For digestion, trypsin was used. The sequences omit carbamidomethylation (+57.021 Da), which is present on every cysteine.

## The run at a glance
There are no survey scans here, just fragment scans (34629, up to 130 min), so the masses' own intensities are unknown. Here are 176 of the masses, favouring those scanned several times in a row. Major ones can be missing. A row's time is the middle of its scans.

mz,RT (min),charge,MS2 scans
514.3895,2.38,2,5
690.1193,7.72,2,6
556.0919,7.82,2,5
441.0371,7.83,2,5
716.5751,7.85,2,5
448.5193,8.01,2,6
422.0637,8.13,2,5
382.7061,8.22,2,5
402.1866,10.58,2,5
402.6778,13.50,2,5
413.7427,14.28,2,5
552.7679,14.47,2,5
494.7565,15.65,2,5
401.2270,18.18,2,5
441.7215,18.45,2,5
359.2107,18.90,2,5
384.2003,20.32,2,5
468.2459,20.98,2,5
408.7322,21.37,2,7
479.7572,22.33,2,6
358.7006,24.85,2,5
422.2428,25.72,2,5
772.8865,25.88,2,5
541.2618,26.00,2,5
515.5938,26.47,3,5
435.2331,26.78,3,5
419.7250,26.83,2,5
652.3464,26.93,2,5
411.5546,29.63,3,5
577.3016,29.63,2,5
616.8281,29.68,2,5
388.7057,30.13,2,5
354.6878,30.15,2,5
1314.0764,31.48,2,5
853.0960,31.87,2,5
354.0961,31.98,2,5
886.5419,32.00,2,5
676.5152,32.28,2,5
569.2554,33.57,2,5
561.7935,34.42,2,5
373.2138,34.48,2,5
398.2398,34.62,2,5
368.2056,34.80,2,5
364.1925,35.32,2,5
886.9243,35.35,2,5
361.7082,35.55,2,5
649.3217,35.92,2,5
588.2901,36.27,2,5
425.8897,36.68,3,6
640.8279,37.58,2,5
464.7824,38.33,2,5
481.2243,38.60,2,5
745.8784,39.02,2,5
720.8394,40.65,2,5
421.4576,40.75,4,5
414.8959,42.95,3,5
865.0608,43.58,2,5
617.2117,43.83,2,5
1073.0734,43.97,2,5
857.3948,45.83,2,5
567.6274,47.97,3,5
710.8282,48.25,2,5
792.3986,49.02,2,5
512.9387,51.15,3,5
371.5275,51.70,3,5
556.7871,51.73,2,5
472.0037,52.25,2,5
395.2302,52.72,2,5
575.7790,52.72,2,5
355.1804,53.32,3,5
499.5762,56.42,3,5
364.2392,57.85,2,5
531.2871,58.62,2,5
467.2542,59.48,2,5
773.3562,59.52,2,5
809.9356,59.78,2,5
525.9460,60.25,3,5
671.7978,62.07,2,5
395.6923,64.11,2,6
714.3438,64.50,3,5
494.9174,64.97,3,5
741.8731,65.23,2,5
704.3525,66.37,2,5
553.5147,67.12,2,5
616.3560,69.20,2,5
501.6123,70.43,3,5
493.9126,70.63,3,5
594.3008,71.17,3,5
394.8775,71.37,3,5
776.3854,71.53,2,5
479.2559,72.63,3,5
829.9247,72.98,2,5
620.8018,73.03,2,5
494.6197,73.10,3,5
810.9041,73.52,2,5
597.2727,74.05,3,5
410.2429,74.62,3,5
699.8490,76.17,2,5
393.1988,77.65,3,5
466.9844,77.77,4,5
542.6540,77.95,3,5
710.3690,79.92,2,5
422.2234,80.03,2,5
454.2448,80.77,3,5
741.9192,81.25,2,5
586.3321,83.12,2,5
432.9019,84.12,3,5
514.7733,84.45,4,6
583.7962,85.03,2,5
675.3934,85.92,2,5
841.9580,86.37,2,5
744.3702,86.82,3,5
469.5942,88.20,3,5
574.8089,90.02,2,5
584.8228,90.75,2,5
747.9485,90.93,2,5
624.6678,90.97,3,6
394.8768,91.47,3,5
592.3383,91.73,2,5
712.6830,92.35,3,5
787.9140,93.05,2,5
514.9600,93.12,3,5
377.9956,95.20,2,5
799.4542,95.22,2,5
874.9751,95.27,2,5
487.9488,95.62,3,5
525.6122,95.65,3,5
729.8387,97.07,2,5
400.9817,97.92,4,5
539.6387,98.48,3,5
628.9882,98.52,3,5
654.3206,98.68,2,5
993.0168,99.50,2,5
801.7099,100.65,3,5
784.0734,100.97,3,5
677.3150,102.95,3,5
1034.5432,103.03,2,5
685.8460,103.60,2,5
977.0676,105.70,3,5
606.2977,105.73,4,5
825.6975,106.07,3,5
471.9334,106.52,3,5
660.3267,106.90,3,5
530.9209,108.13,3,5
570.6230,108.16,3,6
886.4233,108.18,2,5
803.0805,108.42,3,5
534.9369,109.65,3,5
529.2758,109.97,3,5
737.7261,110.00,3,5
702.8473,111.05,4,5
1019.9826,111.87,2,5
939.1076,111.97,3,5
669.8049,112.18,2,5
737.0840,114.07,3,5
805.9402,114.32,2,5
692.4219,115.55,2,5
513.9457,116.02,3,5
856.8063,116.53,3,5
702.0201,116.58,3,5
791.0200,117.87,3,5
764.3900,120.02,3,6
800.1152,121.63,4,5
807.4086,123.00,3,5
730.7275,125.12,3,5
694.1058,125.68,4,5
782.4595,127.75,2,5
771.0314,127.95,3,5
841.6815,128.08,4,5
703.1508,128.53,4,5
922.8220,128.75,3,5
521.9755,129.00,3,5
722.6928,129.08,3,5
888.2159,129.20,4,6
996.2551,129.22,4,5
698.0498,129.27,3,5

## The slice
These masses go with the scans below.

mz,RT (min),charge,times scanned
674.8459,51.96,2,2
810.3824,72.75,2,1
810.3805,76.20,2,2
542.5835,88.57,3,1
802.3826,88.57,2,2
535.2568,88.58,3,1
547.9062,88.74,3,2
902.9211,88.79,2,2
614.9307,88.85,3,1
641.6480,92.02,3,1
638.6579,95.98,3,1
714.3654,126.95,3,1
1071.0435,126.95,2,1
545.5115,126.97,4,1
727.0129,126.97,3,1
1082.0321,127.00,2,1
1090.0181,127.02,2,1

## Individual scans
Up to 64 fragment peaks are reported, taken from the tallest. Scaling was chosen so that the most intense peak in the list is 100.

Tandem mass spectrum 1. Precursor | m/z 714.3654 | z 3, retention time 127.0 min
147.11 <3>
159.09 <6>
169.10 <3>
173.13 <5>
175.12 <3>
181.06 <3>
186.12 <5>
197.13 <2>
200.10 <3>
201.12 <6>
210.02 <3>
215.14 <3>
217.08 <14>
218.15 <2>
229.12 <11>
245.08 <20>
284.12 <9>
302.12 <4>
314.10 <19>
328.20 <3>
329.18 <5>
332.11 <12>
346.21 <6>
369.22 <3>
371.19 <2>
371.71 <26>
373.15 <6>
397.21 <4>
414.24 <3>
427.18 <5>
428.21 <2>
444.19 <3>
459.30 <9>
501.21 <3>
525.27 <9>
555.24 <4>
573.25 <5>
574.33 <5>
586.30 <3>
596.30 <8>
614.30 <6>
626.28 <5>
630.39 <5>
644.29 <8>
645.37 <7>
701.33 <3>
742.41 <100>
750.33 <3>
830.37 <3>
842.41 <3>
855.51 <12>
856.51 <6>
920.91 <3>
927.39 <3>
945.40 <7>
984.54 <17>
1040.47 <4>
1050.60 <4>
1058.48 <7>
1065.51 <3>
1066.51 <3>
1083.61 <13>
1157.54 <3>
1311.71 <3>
Sequences that fit:
1) DESLGAAWDIVEIPADLQAK	high
Identified fragments: 147.11: y(1), 218.15: y(2), 346.21: y(3), 459.30: y(4), 574.33: y(5), 742.41: y(7), 371.71: y(7) 2+, 984.54: y(9), 1083.61: y(10), 1311.71: y(12), 245.08: b(2), 332.11: b(3), 573.25: b(6), 644.29: b(7), 830.37: b(8), 945.40: b(9), 1058.48: b(10), 1157.54: b(11), 201.12: y(2)-NH3, 328.20: y(3)-H2O, 329.18: y(3)-NH3, 314.10: b(3)-H2O, 427.18: b(4)-H2O, 555.24: b(6)-H2O, 626.28: b(7)-H2O, 927.39: b(9)-H2O, 1040.47: b(10)-H2O, 217.08: a(2), 169.10: int. PA, 200.10: int. QA, 229.12: int. DI, 284.12: int. PAD, 302.12: int. WD, 373.15: int. AWD, 397.21: int. IPAD, 444.19: int. AAWD, 525.27: int. PADLQ, 596.30: int. PADLQA, 159.09: immonium W

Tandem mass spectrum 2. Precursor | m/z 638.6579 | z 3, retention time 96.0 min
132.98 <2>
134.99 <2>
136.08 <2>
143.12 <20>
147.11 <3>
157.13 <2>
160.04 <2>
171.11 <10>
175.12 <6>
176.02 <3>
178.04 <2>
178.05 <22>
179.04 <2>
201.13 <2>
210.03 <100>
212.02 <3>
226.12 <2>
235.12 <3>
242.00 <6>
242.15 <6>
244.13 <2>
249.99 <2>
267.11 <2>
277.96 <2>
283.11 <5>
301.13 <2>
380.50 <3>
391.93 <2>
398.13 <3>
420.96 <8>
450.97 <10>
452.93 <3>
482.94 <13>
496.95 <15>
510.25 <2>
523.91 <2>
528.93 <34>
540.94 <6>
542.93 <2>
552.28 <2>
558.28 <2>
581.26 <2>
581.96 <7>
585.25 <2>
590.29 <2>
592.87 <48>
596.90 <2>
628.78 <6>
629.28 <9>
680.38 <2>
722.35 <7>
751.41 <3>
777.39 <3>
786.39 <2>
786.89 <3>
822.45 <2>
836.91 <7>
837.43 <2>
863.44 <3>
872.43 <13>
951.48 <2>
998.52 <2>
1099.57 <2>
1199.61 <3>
Sequences that fit:
1) GIATEDKTFEAAKDYVR	high
Identified fragments: 175.12: y(1), 552.28: y(4), 680.38: y(5), 751.41: y(6), 822.45: y(7), 951.48: y(8), 1199.61: y(10), 786.39: y(13) 2+, 836.91: y(14) 2+, 872.43: y(15) 2+, 171.11: b(2), 242.15: b(3), 777.39: y(13)-H2O 2+, 863.44: y(15)-H2O 2+, 143.12: a(2), 136.08: immonium Y, 786.89: y(13) 2+ isotope

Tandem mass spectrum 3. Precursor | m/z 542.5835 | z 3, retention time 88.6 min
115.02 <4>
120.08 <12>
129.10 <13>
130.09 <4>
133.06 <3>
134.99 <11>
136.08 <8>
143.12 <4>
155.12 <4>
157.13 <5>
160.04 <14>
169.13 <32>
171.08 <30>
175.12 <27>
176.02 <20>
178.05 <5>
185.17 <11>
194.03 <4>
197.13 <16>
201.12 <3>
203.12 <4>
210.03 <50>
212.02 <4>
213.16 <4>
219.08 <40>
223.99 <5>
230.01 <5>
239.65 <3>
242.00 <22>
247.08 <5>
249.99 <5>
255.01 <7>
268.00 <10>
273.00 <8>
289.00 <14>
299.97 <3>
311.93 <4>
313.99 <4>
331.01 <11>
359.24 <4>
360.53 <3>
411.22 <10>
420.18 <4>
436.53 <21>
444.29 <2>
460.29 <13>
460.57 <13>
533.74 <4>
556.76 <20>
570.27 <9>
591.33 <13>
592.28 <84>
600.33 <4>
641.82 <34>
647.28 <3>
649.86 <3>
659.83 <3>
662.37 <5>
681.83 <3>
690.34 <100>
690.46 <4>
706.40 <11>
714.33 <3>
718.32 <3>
Sequences that fit:
1) DMPVAGGGGEAAMTALR plus a sodium ion in place of a proton (+21.982 Da), site not determined	fairly high
Identified fragments: 175.12: y(1), 359.24: y(3), 460.29: y(4), 591.33: y(5), 662.37: y(6), 556.76: y(12) 2+, 592.28: y(13) 2+, 641.82: y(14) 2+, 690.34: y(15) 2+, 460.57: y(15) 3+, 247.08: b(2), 681.83: y(15)-NH3 2+, 219.08: a(2), 169.13: int. PV-CO, 197.13: int. PV

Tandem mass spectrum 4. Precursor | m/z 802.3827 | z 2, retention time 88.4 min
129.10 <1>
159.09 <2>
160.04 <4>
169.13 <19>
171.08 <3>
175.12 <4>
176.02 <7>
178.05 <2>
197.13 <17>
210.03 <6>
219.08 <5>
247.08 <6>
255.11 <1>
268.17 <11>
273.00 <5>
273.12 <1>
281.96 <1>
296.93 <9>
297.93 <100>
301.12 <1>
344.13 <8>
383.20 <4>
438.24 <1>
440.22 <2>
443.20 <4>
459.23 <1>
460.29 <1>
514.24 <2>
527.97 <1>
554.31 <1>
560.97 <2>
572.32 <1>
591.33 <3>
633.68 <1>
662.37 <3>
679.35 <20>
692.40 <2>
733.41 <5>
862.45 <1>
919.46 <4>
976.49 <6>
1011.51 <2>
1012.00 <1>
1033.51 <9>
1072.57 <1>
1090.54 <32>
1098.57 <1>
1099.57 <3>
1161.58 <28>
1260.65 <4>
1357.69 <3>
Compared with scan 3, this peptide measures about 21.98 Da lighter. Recurring here: that scan's b(2), y(1), y(4), y(5) and y(6). Moved by the same mass, divided by the ion's charge: that scan's y(15) 2+ to 679.35.
Sequences that fit:
1) DMPVAGGGGEAAMTALR	high
Identified fragments: 175.12: y(1), 460.29: y(4), 591.33: y(5), 662.37: y(6), 733.41: y(7), 862.45: y(8), 919.46: y(9), 976.49: y(10), 1033.51: y(11), 1090.54: y(12), 1161.58: y(13), 1260.65: y(14), 1357.69: y(15), 679.35: y(15) 2+, 247.08: b(2), 344.13: b(3), 443.20: b(4), 514.24: b(5), 219.08: a(2), 169.13: int. PV-CO, 197.13: int. PV, 268.17: int. PVA, 301.12: int. GGGE

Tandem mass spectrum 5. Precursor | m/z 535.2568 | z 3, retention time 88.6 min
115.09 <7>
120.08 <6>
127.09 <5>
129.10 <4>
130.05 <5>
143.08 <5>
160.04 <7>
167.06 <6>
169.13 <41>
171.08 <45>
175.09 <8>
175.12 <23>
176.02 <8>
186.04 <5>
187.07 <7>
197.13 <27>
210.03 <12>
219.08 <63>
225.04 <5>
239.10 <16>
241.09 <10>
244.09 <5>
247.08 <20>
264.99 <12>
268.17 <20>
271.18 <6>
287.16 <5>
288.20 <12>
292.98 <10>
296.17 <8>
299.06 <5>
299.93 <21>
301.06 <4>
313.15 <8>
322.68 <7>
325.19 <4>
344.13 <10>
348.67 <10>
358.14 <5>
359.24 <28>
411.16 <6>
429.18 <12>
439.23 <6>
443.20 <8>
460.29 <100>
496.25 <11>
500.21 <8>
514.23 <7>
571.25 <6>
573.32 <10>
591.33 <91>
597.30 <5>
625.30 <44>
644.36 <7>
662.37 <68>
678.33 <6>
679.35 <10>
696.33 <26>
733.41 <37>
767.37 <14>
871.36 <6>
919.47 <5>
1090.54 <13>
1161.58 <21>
The same neutral mass as scan 4, at another charge and at about the same time. Shared peaks include that scan's y(4), y(5), y(6), y(7), y(9), y(12), y(13) and y(15) 2+.
Sequences that fit:
1) DMPVAGGGGEAAMTALR	high
Identified fragments: 175.12: y(1), 288.20: y(2), 359.24: y(3), 460.29: y(4), 591.33: y(5), 296.17: y(5) 2+, 662.37: y(6), 733.41: y(7), 919.47: y(9), 1090.54: y(12), 1161.58: y(13), 679.35: y(15) 2+, 247.08: b(2), 344.13: b(3), 443.20: b(4), 514.23: b(5), 571.25: b(6), 871.36: b(10), 271.18: y(2)-NH3, 573.32: y(5)-H2O, 287.16: y(5)-H2O 2+, 644.36: y(6)-H2O, 322.68: y(6)-H2O 2+, 219.08: a(2), 115.09: int. AA-CO, 143.08: int. AA, 169.13: int. PV-CO, 187.07: int. GE, 197.13: int. PV, 244.09: int. GGE, 268.17: int. PVA, 325.19: int. PVAG, 439.23: int. PVAGGG

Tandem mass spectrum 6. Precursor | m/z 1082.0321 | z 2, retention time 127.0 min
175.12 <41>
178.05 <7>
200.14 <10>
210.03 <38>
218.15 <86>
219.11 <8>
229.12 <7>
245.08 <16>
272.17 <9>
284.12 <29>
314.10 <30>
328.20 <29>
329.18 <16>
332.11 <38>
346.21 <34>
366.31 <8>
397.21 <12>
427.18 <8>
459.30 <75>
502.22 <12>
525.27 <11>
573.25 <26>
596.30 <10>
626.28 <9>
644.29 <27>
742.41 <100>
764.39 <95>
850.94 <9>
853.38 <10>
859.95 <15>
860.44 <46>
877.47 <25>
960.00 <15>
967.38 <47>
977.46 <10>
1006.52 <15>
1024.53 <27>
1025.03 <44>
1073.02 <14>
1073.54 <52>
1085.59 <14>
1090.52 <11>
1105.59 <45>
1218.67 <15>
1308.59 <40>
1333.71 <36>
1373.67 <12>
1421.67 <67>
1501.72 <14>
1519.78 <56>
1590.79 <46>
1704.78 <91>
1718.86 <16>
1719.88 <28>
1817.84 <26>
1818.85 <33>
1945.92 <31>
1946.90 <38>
Relative to scan 1, this peptide measures about 21.98 Da heavier. Shared peaks include that scan's b(2), b(3), b(6), b(7), y(2), y(3) and y(4). Moved by the same mass: scan 1's y(5) to 596.30, y(7) to 764.39, y(9) to 1006.52, y(10) to 1105.59, y(12) to 1333.71.
Sequences that fit:
1) DESLGAAWDIVEIPADLQAK with a sodium ion in place of a proton (+21.982 Da); the site is not settled	fairly high
Identified fragments: 218.15: y(2), 346.21: y(3), 459.30: y(4), 596.30: y(5), 764.39: y(7), 877.47: y(8), 1006.52: y(9), 1105.59: y(10), 1218.67: y(11), 1333.71: y(12), 1519.78: y(13), 1718.86: y(16), 859.95: y(16) 2+, 960.00: y(18) 2+, 1024.53: y(19) 2+, 245.08: b(2), 332.11: b(3), 502.22: b(5), 573.25: b(6), 644.29: b(7), 1704.78: b(16), 1817.84: b(17), 1945.92: b(18), 200.14: y(2)-H2O, 328.20: y(3)-H2O, 329.18: y(3)-NH3, 860.44: y(8)-NH3, 850.94: y(16)-H2O 2+, 314.10: b(3)-H2O, 427.18: b(4)-H2O, 626.28: b(7)-H2O, 1073.02: p-H2O 2+, 1073.54: p-NH3 2+, 229.12: int. DI, 1025.03: y(19) 2+ isotope, 1719.88: y(16) isotope, 1818.85: b(17) isotope

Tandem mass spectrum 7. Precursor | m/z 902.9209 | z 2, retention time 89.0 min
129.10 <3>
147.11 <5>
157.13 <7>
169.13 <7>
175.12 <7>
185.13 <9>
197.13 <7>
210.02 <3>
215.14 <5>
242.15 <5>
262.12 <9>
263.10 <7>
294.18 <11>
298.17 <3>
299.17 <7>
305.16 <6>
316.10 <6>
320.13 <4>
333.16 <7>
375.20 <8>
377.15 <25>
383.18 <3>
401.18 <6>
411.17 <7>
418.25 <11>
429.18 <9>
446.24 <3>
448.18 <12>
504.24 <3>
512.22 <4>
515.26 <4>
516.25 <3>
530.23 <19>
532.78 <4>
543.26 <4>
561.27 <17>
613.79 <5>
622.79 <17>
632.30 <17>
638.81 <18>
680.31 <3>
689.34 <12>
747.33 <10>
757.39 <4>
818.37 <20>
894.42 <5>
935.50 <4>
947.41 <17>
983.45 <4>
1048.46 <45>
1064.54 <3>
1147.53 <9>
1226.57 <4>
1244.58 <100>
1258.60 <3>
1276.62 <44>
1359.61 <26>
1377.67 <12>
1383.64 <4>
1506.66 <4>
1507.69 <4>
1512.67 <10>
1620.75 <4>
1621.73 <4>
Sequences that fit:
1) LAGGFDPVTEADQEAER	high
Identified fragments: 175.12: y(1), 375.20: y(3), 504.24: y(4), 632.30: y(5), 747.33: y(6), 818.37: y(7), 947.41: y(8), 1048.46: y(9), 1147.53: y(10), 1244.58: y(11), 622.79: y(11) 2+, 1359.61: y(12), 680.31: y(12) 2+, 185.13: b(2), 242.15: b(3), 299.17: b(4), 446.24: b(5), 561.27: b(6), 757.39: b(8), 1226.57: y(11)-H2O, 613.79: y(11)-H2O 2+, 543.26: b(6)-H2O, 157.13: a(2), 418.25: a(5), 894.42: p-NH3 2+, 197.13: int. PV, 262.12: int. GGF, 263.10: int. FD, 320.13: int. GFD, 333.16: int. AGGF, 377.15: int. GGFD

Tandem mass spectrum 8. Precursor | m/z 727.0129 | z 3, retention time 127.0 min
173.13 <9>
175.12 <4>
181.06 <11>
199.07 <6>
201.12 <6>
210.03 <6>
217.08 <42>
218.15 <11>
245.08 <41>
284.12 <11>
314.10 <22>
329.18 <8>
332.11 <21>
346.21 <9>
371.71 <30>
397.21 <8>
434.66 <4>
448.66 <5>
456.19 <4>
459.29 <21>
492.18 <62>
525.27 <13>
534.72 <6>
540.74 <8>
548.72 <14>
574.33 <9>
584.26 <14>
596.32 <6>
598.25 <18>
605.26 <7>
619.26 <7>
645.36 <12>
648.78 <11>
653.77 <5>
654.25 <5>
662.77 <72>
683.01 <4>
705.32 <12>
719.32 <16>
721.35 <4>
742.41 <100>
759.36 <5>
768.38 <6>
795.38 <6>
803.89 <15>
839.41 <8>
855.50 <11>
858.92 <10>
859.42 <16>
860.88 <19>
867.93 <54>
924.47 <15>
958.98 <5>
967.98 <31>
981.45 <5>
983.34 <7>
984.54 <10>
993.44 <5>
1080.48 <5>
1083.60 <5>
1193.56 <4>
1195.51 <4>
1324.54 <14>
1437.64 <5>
Compared with scan 1, the neutral mass is about 37.94 Da heavier. Recurring here: scan 1's y(2), y(3), y(4), y(5), y(7), y(7) 2+, y(9) and y(10). Shifted by that mass: scan 1's b(9) to 983.34, b(11) to 1195.51.
Sequences that fit:
1) DESLGAAWDIVEIPADLQAK with a calcium ion in place of two protons (+37.947 Da); the site is not settled	fairly high
Identified fragments: 218.15: y(2), 346.21: y(3), 459.29: y(4), 574.33: y(5), 645.36: y(6), 742.41: y(7), 371.71: y(7) 2+, 855.50: y(8), 984.54: y(9), 1083.60: y(10), 768.38: y(13) 2+, 803.89: y(14) 2+, 839.41: y(15) 2+, 867.93: y(16) 2+, 924.47: y(17) 2+, 967.98: y(18) 2+, 245.08: b(2), 332.11: b(3), 983.34: b(9), 1195.51: b(11), 1324.54: b(12), 1437.64: b(13), 201.12: y(2)-NH3, 329.18: y(3)-NH3, 795.38: y(14)-NH3 2+, 858.92: y(16)-H2O 2+, 859.42: y(16)-NH3 2+, 958.98: y(18)-H2O 2+, 314.10: b(3)-H2O, 217.08: a(2), 721.35: p-NH3 3+, 284.12: int. PAD, 397.21: int. IPAD, 525.27: int. PADLQ

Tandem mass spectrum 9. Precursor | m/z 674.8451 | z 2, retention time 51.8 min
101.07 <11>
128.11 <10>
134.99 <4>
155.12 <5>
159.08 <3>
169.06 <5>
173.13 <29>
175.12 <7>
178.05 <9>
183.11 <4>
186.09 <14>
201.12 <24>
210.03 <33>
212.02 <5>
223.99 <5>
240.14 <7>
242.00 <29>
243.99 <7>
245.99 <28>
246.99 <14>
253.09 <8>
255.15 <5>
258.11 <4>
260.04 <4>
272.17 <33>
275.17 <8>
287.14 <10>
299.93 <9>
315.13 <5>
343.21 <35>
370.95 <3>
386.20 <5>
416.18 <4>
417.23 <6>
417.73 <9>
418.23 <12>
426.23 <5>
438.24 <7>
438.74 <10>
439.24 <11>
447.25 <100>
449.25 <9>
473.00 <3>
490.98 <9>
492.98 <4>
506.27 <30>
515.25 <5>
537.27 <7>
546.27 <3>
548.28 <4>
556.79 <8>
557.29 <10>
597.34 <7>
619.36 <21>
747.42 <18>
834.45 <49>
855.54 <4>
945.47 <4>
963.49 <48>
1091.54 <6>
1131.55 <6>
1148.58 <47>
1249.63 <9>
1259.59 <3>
Sequences that fit:
1) VTGQESQLYAPR	high
Identified fragments: 175.12: y(1), 272.17: y(2), 343.21: y(3), 506.27: y(4), 619.36: y(5), 747.42: y(6), 834.45: y(7), 417.73: y(7) 2+, 963.49: y(8), 1091.54: y(9), 546.27: y(9) 2+, 1148.58: y(10), 1249.63: y(11), 201.12: b(2), 386.20: b(4), 515.25: b(5), 255.15: y(2)-NH3, 945.47: y(8)-H2O, 537.27: y(9)-H2O 2+, 1131.55: y(10)-NH3, 183.11: b(2)-H2O, 240.14: b(3)-H2O, 173.13: a(2), 159.08: int. TG, 186.09: int. GQ, 258.11: int. QE, 287.14: int. TGQ, 315.13: int. GQE, 416.18: int. TGQE, 101.07: immonium Q

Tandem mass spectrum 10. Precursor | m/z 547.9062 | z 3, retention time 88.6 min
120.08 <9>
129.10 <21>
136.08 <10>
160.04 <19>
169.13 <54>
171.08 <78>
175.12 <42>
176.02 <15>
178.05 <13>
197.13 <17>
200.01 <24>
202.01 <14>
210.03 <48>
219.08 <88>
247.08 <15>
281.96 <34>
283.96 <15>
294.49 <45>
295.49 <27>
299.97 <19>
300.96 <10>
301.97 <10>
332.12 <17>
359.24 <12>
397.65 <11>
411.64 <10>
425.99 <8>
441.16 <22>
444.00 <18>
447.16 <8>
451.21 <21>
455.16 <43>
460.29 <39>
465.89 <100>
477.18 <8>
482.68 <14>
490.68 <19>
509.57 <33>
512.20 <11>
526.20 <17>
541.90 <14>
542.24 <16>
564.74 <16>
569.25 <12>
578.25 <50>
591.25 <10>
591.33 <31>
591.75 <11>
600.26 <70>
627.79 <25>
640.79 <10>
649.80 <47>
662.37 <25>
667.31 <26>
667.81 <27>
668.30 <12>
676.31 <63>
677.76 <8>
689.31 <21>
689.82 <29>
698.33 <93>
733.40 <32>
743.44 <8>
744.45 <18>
Against scan 4, this peptide measures about 37.95 Da heavier. Shared peaks include that scan's b(2), y(1), y(4), y(5), y(6) and y(7). Moved by the same mass, divided by the ion's charge: scan 4's y(15) 2+ to 698.33.
Sequences that fit:
1) DMPVAGGGGEAAMTALR with a calcium ion in place of two protons (+37.947 Da); the site is not settled	fairly high
Identified fragments: 175.12: y(1), 359.24: y(3), 460.29: y(4), 591.33: y(5), 662.37: y(6), 733.40: y(7), 564.74: y(12) 2+, 600.26: y(13) 2+, 649.80: y(14) 2+, 698.33: y(15) 2+, 465.89: y(15) 3+, 509.57: y(16) 3+, 247.08: b(2), 591.25: y(13)-H2O 2+, 591.75: y(13)-NH3 2+, 640.79: y(14)-H2O 2+, 219.08: a(2), 541.90: p-H2O 3+, 542.24: p-NH3 3+

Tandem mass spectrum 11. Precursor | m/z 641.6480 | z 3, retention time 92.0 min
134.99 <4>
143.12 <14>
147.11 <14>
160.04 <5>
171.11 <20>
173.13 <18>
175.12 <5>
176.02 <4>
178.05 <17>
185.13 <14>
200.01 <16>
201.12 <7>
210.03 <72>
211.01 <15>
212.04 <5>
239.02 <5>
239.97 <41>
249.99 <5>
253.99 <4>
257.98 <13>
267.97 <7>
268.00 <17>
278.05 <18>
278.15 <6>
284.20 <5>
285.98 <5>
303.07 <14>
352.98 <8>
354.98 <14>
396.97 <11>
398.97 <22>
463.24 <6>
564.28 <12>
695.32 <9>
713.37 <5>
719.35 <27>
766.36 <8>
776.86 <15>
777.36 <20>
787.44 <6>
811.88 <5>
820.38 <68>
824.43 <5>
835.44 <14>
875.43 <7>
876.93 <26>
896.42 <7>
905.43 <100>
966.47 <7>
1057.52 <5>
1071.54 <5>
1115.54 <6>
Sequences that fit:
1) IGLSDGERESLAMTGGAMK	high
Identified fragments: 147.11: y(1), 278.15: y(2), 463.24: y(5), 564.28: y(6), 695.32: y(7), 766.36: y(8), 966.47: y(10), 719.35: y(14) 2+, 776.86: y(15) 2+, 820.38: y(16) 2+, 876.93: y(17) 2+, 905.43: y(18) 2+, 171.11: b(2), 284.20: b(3), 896.42: y(18)-H2O 2+, 143.12: a(2), 173.13: int. LS-CO, 185.13: int. LA, 201.12: int. LS, 777.36: y(15) 2+ isotope

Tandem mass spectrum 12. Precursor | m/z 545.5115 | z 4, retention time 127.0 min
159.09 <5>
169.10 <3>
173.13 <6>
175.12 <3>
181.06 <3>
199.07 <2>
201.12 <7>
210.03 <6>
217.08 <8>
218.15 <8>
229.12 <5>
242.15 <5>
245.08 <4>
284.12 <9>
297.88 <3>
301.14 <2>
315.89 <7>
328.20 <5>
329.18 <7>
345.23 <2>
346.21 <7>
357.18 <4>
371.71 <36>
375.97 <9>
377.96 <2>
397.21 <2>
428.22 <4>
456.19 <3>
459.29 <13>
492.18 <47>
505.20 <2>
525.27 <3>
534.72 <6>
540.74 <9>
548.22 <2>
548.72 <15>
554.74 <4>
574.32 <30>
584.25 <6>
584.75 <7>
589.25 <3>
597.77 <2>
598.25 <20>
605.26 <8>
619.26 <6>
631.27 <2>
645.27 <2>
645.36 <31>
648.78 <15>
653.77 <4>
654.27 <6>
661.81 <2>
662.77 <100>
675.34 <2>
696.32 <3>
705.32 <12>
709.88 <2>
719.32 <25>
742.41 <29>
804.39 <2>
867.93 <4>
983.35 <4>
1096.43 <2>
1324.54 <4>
Same neutral mass as scan 8, at another charge and at about the same time. Recurring here: that scan's y(2), y(3), y(4), y(5), y(6), y(7), y(7) 2+ and y(16) 2+.
Sequences that fit:
1) DESLGAAWDIVEIPADLQAK, carrying a calcium ion in place of two protons (+37.947 Da) at an undetermined site	fairly high
Identified fragments: 218.15: y(2), 346.21: y(3), 459.29: y(4), 574.32: y(5), 645.36: y(6), 742.41: y(7), 371.71: y(7) 2+, 675.34: y(12) 2+, 867.93: y(16) 2+, 245.08: b(2), 983.35: b(9), 1096.43: b(10), 1324.54: b(12), 201.12: y(2)-NH3, 328.20: y(3)-H2O, 329.18: y(3)-NH3, 217.08: a(2), 242.15: int. LGA, 284.12: int. PAD, 357.18: int. DLQ, 397.21: int. IPAD, 428.22: int. ADLQ, 159.09: immonium W

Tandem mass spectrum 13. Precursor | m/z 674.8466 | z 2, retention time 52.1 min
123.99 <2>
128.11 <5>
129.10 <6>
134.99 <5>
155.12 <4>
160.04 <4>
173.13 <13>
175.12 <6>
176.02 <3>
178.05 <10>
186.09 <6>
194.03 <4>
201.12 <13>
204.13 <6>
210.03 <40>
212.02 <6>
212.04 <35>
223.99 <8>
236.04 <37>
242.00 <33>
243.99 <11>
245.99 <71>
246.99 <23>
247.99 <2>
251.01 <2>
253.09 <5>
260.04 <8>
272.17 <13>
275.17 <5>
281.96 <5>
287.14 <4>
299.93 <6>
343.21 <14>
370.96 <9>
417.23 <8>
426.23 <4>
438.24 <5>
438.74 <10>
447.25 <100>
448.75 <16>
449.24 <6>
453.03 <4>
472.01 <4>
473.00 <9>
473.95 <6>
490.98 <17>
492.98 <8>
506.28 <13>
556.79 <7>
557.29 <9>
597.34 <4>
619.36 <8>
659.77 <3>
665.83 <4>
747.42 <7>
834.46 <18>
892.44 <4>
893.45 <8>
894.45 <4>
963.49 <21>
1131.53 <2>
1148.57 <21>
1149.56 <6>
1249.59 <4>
The same precursor as scan 9 and at about the same time. The peaks in common include scan 9's y(2), y(3), y(4), y(5), y(6), y(7), y(8) and y(10).
Sequences that fit:
1) VTGQESQLYAPR	high
Identified fragments: 175.12: y(1), 272.17: y(2), 343.21: y(3), 506.28: y(4), 619.36: y(5), 747.42: y(6), 834.46: y(7), 963.49: y(8), 1148.57: y(10), 201.12: b(2), 173.13: a(2)

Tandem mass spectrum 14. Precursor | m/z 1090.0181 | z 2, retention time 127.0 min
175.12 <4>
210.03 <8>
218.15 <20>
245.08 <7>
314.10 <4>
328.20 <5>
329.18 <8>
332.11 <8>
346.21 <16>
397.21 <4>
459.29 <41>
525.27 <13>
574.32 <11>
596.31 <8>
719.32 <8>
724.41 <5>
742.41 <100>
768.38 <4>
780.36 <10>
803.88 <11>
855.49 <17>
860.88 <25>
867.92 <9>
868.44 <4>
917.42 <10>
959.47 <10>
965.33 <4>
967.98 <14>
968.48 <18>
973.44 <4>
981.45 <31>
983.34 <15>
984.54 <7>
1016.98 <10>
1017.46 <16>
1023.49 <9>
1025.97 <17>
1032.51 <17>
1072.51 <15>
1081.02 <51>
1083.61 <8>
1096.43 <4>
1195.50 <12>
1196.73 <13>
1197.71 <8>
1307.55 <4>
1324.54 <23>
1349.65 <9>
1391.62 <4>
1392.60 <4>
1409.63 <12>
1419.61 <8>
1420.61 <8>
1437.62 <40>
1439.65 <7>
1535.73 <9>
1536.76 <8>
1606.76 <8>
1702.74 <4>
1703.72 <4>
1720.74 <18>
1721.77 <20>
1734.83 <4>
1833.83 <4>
Relative to scan 1, this peptide measures about 37.95 Da heavier. Shared peaks include that scan's b(3), y(2), y(3), y(4), y(5), y(7), y(9) and y(10). Moved by the same mass: scan 1's b(9) to 983.34, b(10) to 1096.43, b(11) to 1195.50, y(12) to 1349.65.
Sequences that fit:
1) DESLGAAWDIVEIPADLQAK with a potassium ion in place of a proton (+37.956 Da) (unlocalised)	fairly high
Identified fragments: 218.15: y(2), 346.21: y(3), 459.29: y(4), 574.32: y(5), 742.41: y(7), 855.49: y(8), 984.54: y(9), 1083.61: y(10), 1349.65: y(12), 1535.73: y(13), 768.38: y(13) 2+, 1606.76: y(14), 803.88: y(14) 2+, 1734.83: y(16), 867.92: y(16) 2+, 967.98: y(18) 2+, 1032.51: y(19) 2+, 245.08: b(2), 332.11: b(3), 983.34: b(9), 1096.43: b(10), 1195.50: b(11), 1324.54: b(12), 1437.62: b(13), 1720.74: b(16), 1833.83: b(17), 328.20: y(3)-H2O, 329.18: y(3)-NH3, 724.41: y(7)-H2O, 959.47: y(18)-NH3 2+, 1023.49: y(19)-H2O 2+, 314.10: b(3)-H2O, 965.33: b(9)-H2O, 1419.61: b(13)-H2O, 1702.74: b(16)-H2O, 1409.63: a(13), 1081.02: p-H2O 2+, 397.21: int. IPAD, 525.27: int. PADLQ, 596.31: int. PADLQA, 968.48: y(18) 2+ isotope, 1420.61: b(13)-H2O isotope

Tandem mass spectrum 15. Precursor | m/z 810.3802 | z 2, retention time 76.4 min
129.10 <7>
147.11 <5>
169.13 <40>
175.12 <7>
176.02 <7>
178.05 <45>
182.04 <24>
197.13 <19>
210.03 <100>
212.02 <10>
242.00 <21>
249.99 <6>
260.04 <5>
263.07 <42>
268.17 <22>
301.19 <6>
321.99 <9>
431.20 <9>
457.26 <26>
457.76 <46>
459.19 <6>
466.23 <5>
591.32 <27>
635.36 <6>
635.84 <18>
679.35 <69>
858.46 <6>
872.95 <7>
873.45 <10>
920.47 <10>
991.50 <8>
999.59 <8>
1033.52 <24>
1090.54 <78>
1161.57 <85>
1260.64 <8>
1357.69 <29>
Relative to scan 4, the neutral mass is about 15.99 Da heavier. Shared peaks include that scan's y(1), y(11), y(12), y(13), y(14), y(15) and y(15) 2+. Shifted by that mass: scan 4's b(2) to 263.07, b(4) to 459.19.
Sequences that fit:
1) DM[+15.9949]PVAGGGGEAAMTALR	fairly high
Identified fragments: 175.12: y(1), 1033.52: y(11), 1090.54: y(12), 1161.57: y(13), 1260.64: y(14), 1357.69: y(15), 679.35: y(15) 2+, 263.07: b(2), 459.19: b(4), 466.23: b(5)-CH4SO, 431.20: a(4), 169.13: int. PV-CO, 197.13: int. PV, 268.17: int. PVA

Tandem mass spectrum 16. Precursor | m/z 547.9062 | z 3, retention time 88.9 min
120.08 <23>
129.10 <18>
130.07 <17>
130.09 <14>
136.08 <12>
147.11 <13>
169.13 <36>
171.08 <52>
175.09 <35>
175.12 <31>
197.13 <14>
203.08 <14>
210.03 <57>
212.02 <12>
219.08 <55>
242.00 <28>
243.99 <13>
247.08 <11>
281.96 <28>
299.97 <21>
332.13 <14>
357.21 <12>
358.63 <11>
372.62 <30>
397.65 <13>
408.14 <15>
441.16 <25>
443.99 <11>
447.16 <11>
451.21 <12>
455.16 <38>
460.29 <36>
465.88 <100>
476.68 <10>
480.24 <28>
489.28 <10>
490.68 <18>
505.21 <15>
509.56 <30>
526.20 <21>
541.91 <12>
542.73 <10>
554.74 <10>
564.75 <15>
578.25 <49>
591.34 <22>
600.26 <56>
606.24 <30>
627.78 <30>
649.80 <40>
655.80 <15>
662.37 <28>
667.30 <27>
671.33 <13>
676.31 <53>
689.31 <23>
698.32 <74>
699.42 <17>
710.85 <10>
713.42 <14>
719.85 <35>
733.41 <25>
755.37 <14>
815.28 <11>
Same precursor as scan 10 and at about the same time. Recurring here: that scan's y(6), y(7), y(12) 2+, y(13) 2+, y(14) 2+, y(15) 2+, y(15) 3+ and y(16) 3+.
Sequences that fit:
1) DMPVAGGGGEAAMTALR, carrying a calcium ion in place of two protons (+37.947 Da) at an undetermined site	fairly high
Identified fragments: 175.12: y(1), 460.29: y(4), 591.34: y(5), 662.37: y(6), 733.41: y(7), 564.75: y(12) 2+, 600.26: y(13) 2+, 649.80: y(14) 2+, 698.32: y(15) 2+, 465.88: y(15) 3+, 509.56: y(16) 3+, 247.08: b(2), 689.31: y(15)-H2O 2+, 219.08: a(2), 541.91: p-H2O 3+

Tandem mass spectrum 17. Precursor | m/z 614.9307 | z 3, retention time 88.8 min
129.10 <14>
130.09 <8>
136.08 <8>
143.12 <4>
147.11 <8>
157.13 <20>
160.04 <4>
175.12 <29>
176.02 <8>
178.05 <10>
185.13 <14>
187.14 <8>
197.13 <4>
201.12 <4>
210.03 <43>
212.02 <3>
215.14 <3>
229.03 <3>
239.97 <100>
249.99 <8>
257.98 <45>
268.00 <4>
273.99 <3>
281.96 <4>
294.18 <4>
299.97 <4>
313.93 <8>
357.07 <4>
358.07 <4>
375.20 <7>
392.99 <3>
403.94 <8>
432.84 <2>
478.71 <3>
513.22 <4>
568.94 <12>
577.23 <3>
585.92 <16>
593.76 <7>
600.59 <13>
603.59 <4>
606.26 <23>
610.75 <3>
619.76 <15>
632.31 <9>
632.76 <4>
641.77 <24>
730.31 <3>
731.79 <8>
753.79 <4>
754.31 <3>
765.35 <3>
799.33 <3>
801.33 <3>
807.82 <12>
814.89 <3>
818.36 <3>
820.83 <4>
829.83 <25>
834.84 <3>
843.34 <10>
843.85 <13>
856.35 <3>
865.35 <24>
Against scan 7, this peptide measures about 37.94 Da heavier. Shared peaks include scan 7's b(2), y(1), y(3), y(5) and y(7). Moved by the same mass, divided by the ion's charge: that scan's y(11) 2+ to 641.77.
Sequences that fit:
1) LAGGFDPVTEADQEAER plus a calcium ion in place of two protons (+37.947 Da), site not determined	fairly high
Identified fragments: 175.12: y(1), 375.20: y(3), 632.31: y(5), 818.36: y(7), 641.77: y(11) 2+, 801.33: y(14) 2+, 829.83: y(15) 2+, 865.35: y(16) 2+, 185.13: b(2), 730.31: y(6)-NH3, 632.76: y(11)-H2O 2+, 820.83: y(15)-H2O 2+, 856.35: y(16)-H2O 2+, 157.13: a(2)

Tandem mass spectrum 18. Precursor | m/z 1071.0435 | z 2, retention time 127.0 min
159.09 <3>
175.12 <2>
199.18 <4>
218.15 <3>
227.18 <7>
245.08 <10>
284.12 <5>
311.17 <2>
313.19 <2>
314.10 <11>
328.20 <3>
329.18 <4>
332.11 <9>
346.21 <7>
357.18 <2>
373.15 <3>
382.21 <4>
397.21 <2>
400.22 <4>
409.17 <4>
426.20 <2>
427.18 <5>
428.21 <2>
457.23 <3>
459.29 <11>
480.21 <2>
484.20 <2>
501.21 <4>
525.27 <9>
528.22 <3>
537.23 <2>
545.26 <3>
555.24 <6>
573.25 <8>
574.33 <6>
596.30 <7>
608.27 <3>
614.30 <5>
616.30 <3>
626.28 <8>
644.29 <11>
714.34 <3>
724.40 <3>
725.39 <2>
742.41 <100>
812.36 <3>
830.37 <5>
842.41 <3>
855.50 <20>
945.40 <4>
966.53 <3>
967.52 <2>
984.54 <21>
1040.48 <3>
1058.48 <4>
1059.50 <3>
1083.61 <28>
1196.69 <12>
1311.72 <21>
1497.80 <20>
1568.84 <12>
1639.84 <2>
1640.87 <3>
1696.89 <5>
The same neutral mass as scan 1, in a different charge state and at about the same time. Recurring here: scan 1's y(2), y(3), y(4), y(5), y(7), y(9), y(10) and y(12).
Sequences that fit:
1) DESLGAAWDIVEIPADLQAK	high
Identified fragments: 218.15: y(2), 346.21: y(3), 459.29: y(4), 574.33: y(5), 742.41: y(7), 855.50: y(8), 984.54: y(9), 1083.61: y(10), 1196.69: y(11), 1311.72: y(12), 1497.80: y(13), 1568.84: y(14), 1696.89: y(16), 245.08: b(2), 332.11: b(3), 573.25: b(6), 644.29: b(7), 830.37: b(8), 945.40: b(9), 1058.48: b(10), 328.20: y(3)-H2O, 329.18: y(3)-NH3, 724.40: y(7)-H2O, 966.53: y(9)-H2O, 314.10: b(3)-H2O, 427.18: b(4)-H2O, 484.20: b(5)-H2O, 555.24: b(6)-H2O, 626.28: b(7)-H2O, 812.36: b(8)-H2O, 1040.48: b(10)-H2O, 545.26: a(6), 616.30: a(7), 284.12: int. PAD, 313.19: int. LQA, 357.18: int. DLQ, 373.15: int. AWD, 397.21: int. IPAD, 428.21: int. ADLQ, 457.23: int. DIVE, 525.27: int. PADLQ, 596.30: int. PADLQA, 159.09: immonium W

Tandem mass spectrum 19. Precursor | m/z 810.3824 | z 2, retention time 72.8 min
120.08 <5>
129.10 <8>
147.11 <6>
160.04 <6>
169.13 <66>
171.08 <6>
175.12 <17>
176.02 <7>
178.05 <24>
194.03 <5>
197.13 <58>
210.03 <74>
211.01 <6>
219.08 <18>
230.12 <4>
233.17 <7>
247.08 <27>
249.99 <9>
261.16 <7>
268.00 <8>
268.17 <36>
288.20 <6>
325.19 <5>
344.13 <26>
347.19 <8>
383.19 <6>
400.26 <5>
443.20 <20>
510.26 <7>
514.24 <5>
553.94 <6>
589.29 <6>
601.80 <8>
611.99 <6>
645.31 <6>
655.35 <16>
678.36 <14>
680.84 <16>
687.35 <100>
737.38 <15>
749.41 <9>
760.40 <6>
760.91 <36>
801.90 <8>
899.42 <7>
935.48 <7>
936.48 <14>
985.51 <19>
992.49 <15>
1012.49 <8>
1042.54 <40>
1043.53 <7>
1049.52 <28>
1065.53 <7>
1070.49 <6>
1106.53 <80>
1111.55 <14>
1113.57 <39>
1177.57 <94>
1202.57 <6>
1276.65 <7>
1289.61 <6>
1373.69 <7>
Against scan 4, the neutral mass is about 16.00 Da heavier. Shared peaks include scan 4's b(2), b(3), b(4), b(5) and y(1). Moved by the same mass: that scan's y(6) to 678.36, y(7) to 749.41, y(9) to 935.48, y(10) to 992.49, y(11) to 1049.52.
Sequences that fit:
1) DMPVAGGGGEAAM[+15.9949]TALR	high
Identified fragments: 175.12: y(1), 288.20: y(2), 678.36: y(6), 749.41: y(7), 935.48: y(9), 992.49: y(10), 1049.52: y(11), 1106.53: y(12), 1177.57: y(13), 589.29: y(13) 2+, 1276.65: y(14), 1373.69: y(15), 687.35: y(15) 2+, 247.08: b(2), 344.13: b(3), 443.20: b(4), 514.24: b(5), 985.51: y(11)-CH4SO, 1042.54: y(12)-CH4SO, 1113.57: y(13)-CH4SO, 655.35: y(15)-CH4SO 2+, 219.08: a(2), 169.13: int. PV-CO, 197.13: int. PV, 268.17: int. PVA, 325.19: int. PVAG
Another precursor seems to contribute: FLASHEAQQVYAEK (2+, m/z 810.90): 147.11: y(1), 261.16: b(2), 347.19: y(3), 510.26: y(4), 936.48: y(8), 1012.49: b(9), 1065.53: y(9), 1111.55: b(10)

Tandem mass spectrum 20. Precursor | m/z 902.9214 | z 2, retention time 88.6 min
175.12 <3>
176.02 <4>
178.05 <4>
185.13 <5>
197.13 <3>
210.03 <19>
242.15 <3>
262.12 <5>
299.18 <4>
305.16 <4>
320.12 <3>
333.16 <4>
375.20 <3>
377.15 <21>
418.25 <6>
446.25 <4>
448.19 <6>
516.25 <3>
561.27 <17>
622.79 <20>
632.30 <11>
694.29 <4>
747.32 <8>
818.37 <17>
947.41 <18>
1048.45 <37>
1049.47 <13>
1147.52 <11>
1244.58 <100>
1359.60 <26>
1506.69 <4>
The same precursor as scan 7 and at about the same time. The peaks in common include scan 7's y(6), y(7), y(8), y(9), y(10), y(11), y(11) 2+ and y(12).
Sequences that fit:
1) LAGGFDPVTEADQEAER	high
Identified fragments: 175.12: y(1), 375.20: y(3), 632.30: y(5), 747.32: y(6), 818.37: y(7), 947.41: y(8), 1048.45: y(9), 1147.52: y(10), 1244.58: y(11), 622.79: y(11) 2+, 1359.60: y(12), 1506.69: y(13), 185.13: b(2), 242.15: b(3), 299.18: b(4), 446.25: b(5), 561.27: b(6), 418.25: a(5), 197.13: int. PV, 262.12: int. GGF, 320.12: int. GFD, 333.16: int. AGGF, 377.15: int. GGFD

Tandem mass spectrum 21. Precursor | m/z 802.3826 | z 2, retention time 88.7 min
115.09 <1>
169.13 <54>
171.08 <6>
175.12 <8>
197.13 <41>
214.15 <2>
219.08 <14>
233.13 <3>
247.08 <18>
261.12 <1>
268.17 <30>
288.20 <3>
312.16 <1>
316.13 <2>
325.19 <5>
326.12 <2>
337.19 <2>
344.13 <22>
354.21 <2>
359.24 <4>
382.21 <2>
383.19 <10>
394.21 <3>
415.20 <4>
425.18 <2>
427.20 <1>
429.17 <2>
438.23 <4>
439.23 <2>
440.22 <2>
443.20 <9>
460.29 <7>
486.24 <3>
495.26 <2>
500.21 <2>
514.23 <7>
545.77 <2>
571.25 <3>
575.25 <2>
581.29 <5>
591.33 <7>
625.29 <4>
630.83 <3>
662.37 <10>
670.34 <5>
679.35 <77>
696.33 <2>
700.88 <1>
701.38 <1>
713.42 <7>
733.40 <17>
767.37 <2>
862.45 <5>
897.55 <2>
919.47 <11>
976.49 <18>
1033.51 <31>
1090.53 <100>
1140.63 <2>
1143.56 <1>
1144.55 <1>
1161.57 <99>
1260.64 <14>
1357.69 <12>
Same precursor as scan 4 and at about the same time. Shared peaks include scan 4's y(9), y(10), y(11), y(12), y(13), y(14), y(15) and y(15) 2+.
Sequences that fit:
1) DMPVAGGGGEAAMTALR	high
Identified fragments: 175.12: y(1), 288.20: y(2), 359.24: y(3), 460.29: y(4), 591.33: y(5), 662.37: y(6), 733.40: y(7), 862.45: y(8), 919.47: y(9), 976.49: y(10), 1033.51: y(11), 1090.53: y(12), 545.77: y(12) 2+, 1161.57: y(13), 581.29: y(13) 2+, 1260.64: y(14), 630.83: y(14) 2+, 1357.69: y(15), 679.35: y(15) 2+, 247.08: b(2), 344.13: b(3), 443.20: b(4), 514.23: b(5), 571.25: b(6), 1143.56: y(13)-H2O, 1144.55: y(13)-NH3, 670.34: y(15)-H2O 2+, 326.12: b(3)-H2O, 425.18: b(4)-H2O, 219.08: a(2), 316.13: a(3), 415.20: a(4), 486.24: a(5), 169.13: int. PV-CO, 197.13: int. PV, 268.17: int. PVA, 325.19: int. PVAG, 382.21: int. PVAGG, 439.23: int. PVAGGG

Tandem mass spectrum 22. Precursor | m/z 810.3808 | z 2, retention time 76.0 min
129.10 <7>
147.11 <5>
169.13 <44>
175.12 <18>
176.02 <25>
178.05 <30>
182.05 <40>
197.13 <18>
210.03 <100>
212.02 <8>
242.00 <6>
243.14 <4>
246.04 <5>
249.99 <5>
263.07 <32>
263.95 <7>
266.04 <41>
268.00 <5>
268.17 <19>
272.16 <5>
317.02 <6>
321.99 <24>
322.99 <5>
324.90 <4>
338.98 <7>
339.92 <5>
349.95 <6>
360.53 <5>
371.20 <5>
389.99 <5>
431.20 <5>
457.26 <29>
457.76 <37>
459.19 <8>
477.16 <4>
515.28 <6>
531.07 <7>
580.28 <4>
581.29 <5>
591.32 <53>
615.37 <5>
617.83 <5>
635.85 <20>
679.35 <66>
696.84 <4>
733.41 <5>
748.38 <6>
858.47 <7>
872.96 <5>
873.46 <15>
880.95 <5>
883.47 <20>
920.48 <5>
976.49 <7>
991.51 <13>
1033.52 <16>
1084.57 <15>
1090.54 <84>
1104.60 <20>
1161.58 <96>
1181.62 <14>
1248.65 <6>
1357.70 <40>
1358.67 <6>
The same precursor as scan 15 and at about the same time. Recurring here: scan 15's b(2), b(4), y(1), y(11), y(12), y(13), y(15) and y(15) 2+.
Sequences that fit:
1) DM[+15.9949]PVAGGGGEAAMTALR	high
Identified fragments: 175.12: y(1), 733.41: y(7), 976.49: y(10), 1033.52: y(11), 1090.54: y(12), 1161.58: y(13), 581.29: y(13) 2+, 1357.70: y(15), 679.35: y(15) 2+, 263.07: b(2), 459.19: b(4), 580.28: b(7)-CH4SO, 431.20: a(4), 268.17: int. PVA

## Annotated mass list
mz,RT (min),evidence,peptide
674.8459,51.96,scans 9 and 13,VTGQESQLYAPR
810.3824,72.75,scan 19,DMPVAGGGGEAAM[+15.9949]TALR
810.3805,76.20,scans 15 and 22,DM[+15.9949]PVAGGGGEAAMTALR
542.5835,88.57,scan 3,DMPVAGGGGEAAMTALR with a sodium ion in place of a proton (+21.982 Da) (unlocalised)
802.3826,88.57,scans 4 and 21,DMPVAGGGGEAAMTALR
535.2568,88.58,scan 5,DMPVAGGGGEAAMTALR
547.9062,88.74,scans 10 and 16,"DMPVAGGGGEAAMTALR and a calcium ion in place of two protons (+37.947 Da), position not fixed by the fragments"
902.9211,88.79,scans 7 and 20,LAGGFDPVTEADQEAER
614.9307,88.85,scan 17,"LAGGFDPVTEADQEAER, carrying a calcium ion in place of two protons (+37.947 Da) at an undetermined site"
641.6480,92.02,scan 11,IGLSDGERESLAMTGGAMK
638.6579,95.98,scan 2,GIATEDKTFEAAKDYVR
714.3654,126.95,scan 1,DESLGAAWDIVEIPADLQAK
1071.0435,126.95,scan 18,DESLGAAWDIVEIPADLQAK
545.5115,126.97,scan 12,DESLGAAWDIVEIPADLQAK + a calcium ion in place of two protons (+37.947 Da) (site open)
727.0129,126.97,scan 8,DESLGAAWDIVEIPADLQAK with a calcium ion in place of two protons (+37.947 Da); the site is not settled
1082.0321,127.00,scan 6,DESLGAAWDIVEIPADLQAK + a sodium ion in place of a proton (+21.982 Da) (site open)
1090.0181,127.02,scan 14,DESLGAAWDIVEIPADLQAK + a potassium ion in place of a proton (+37.956 Da) (site open)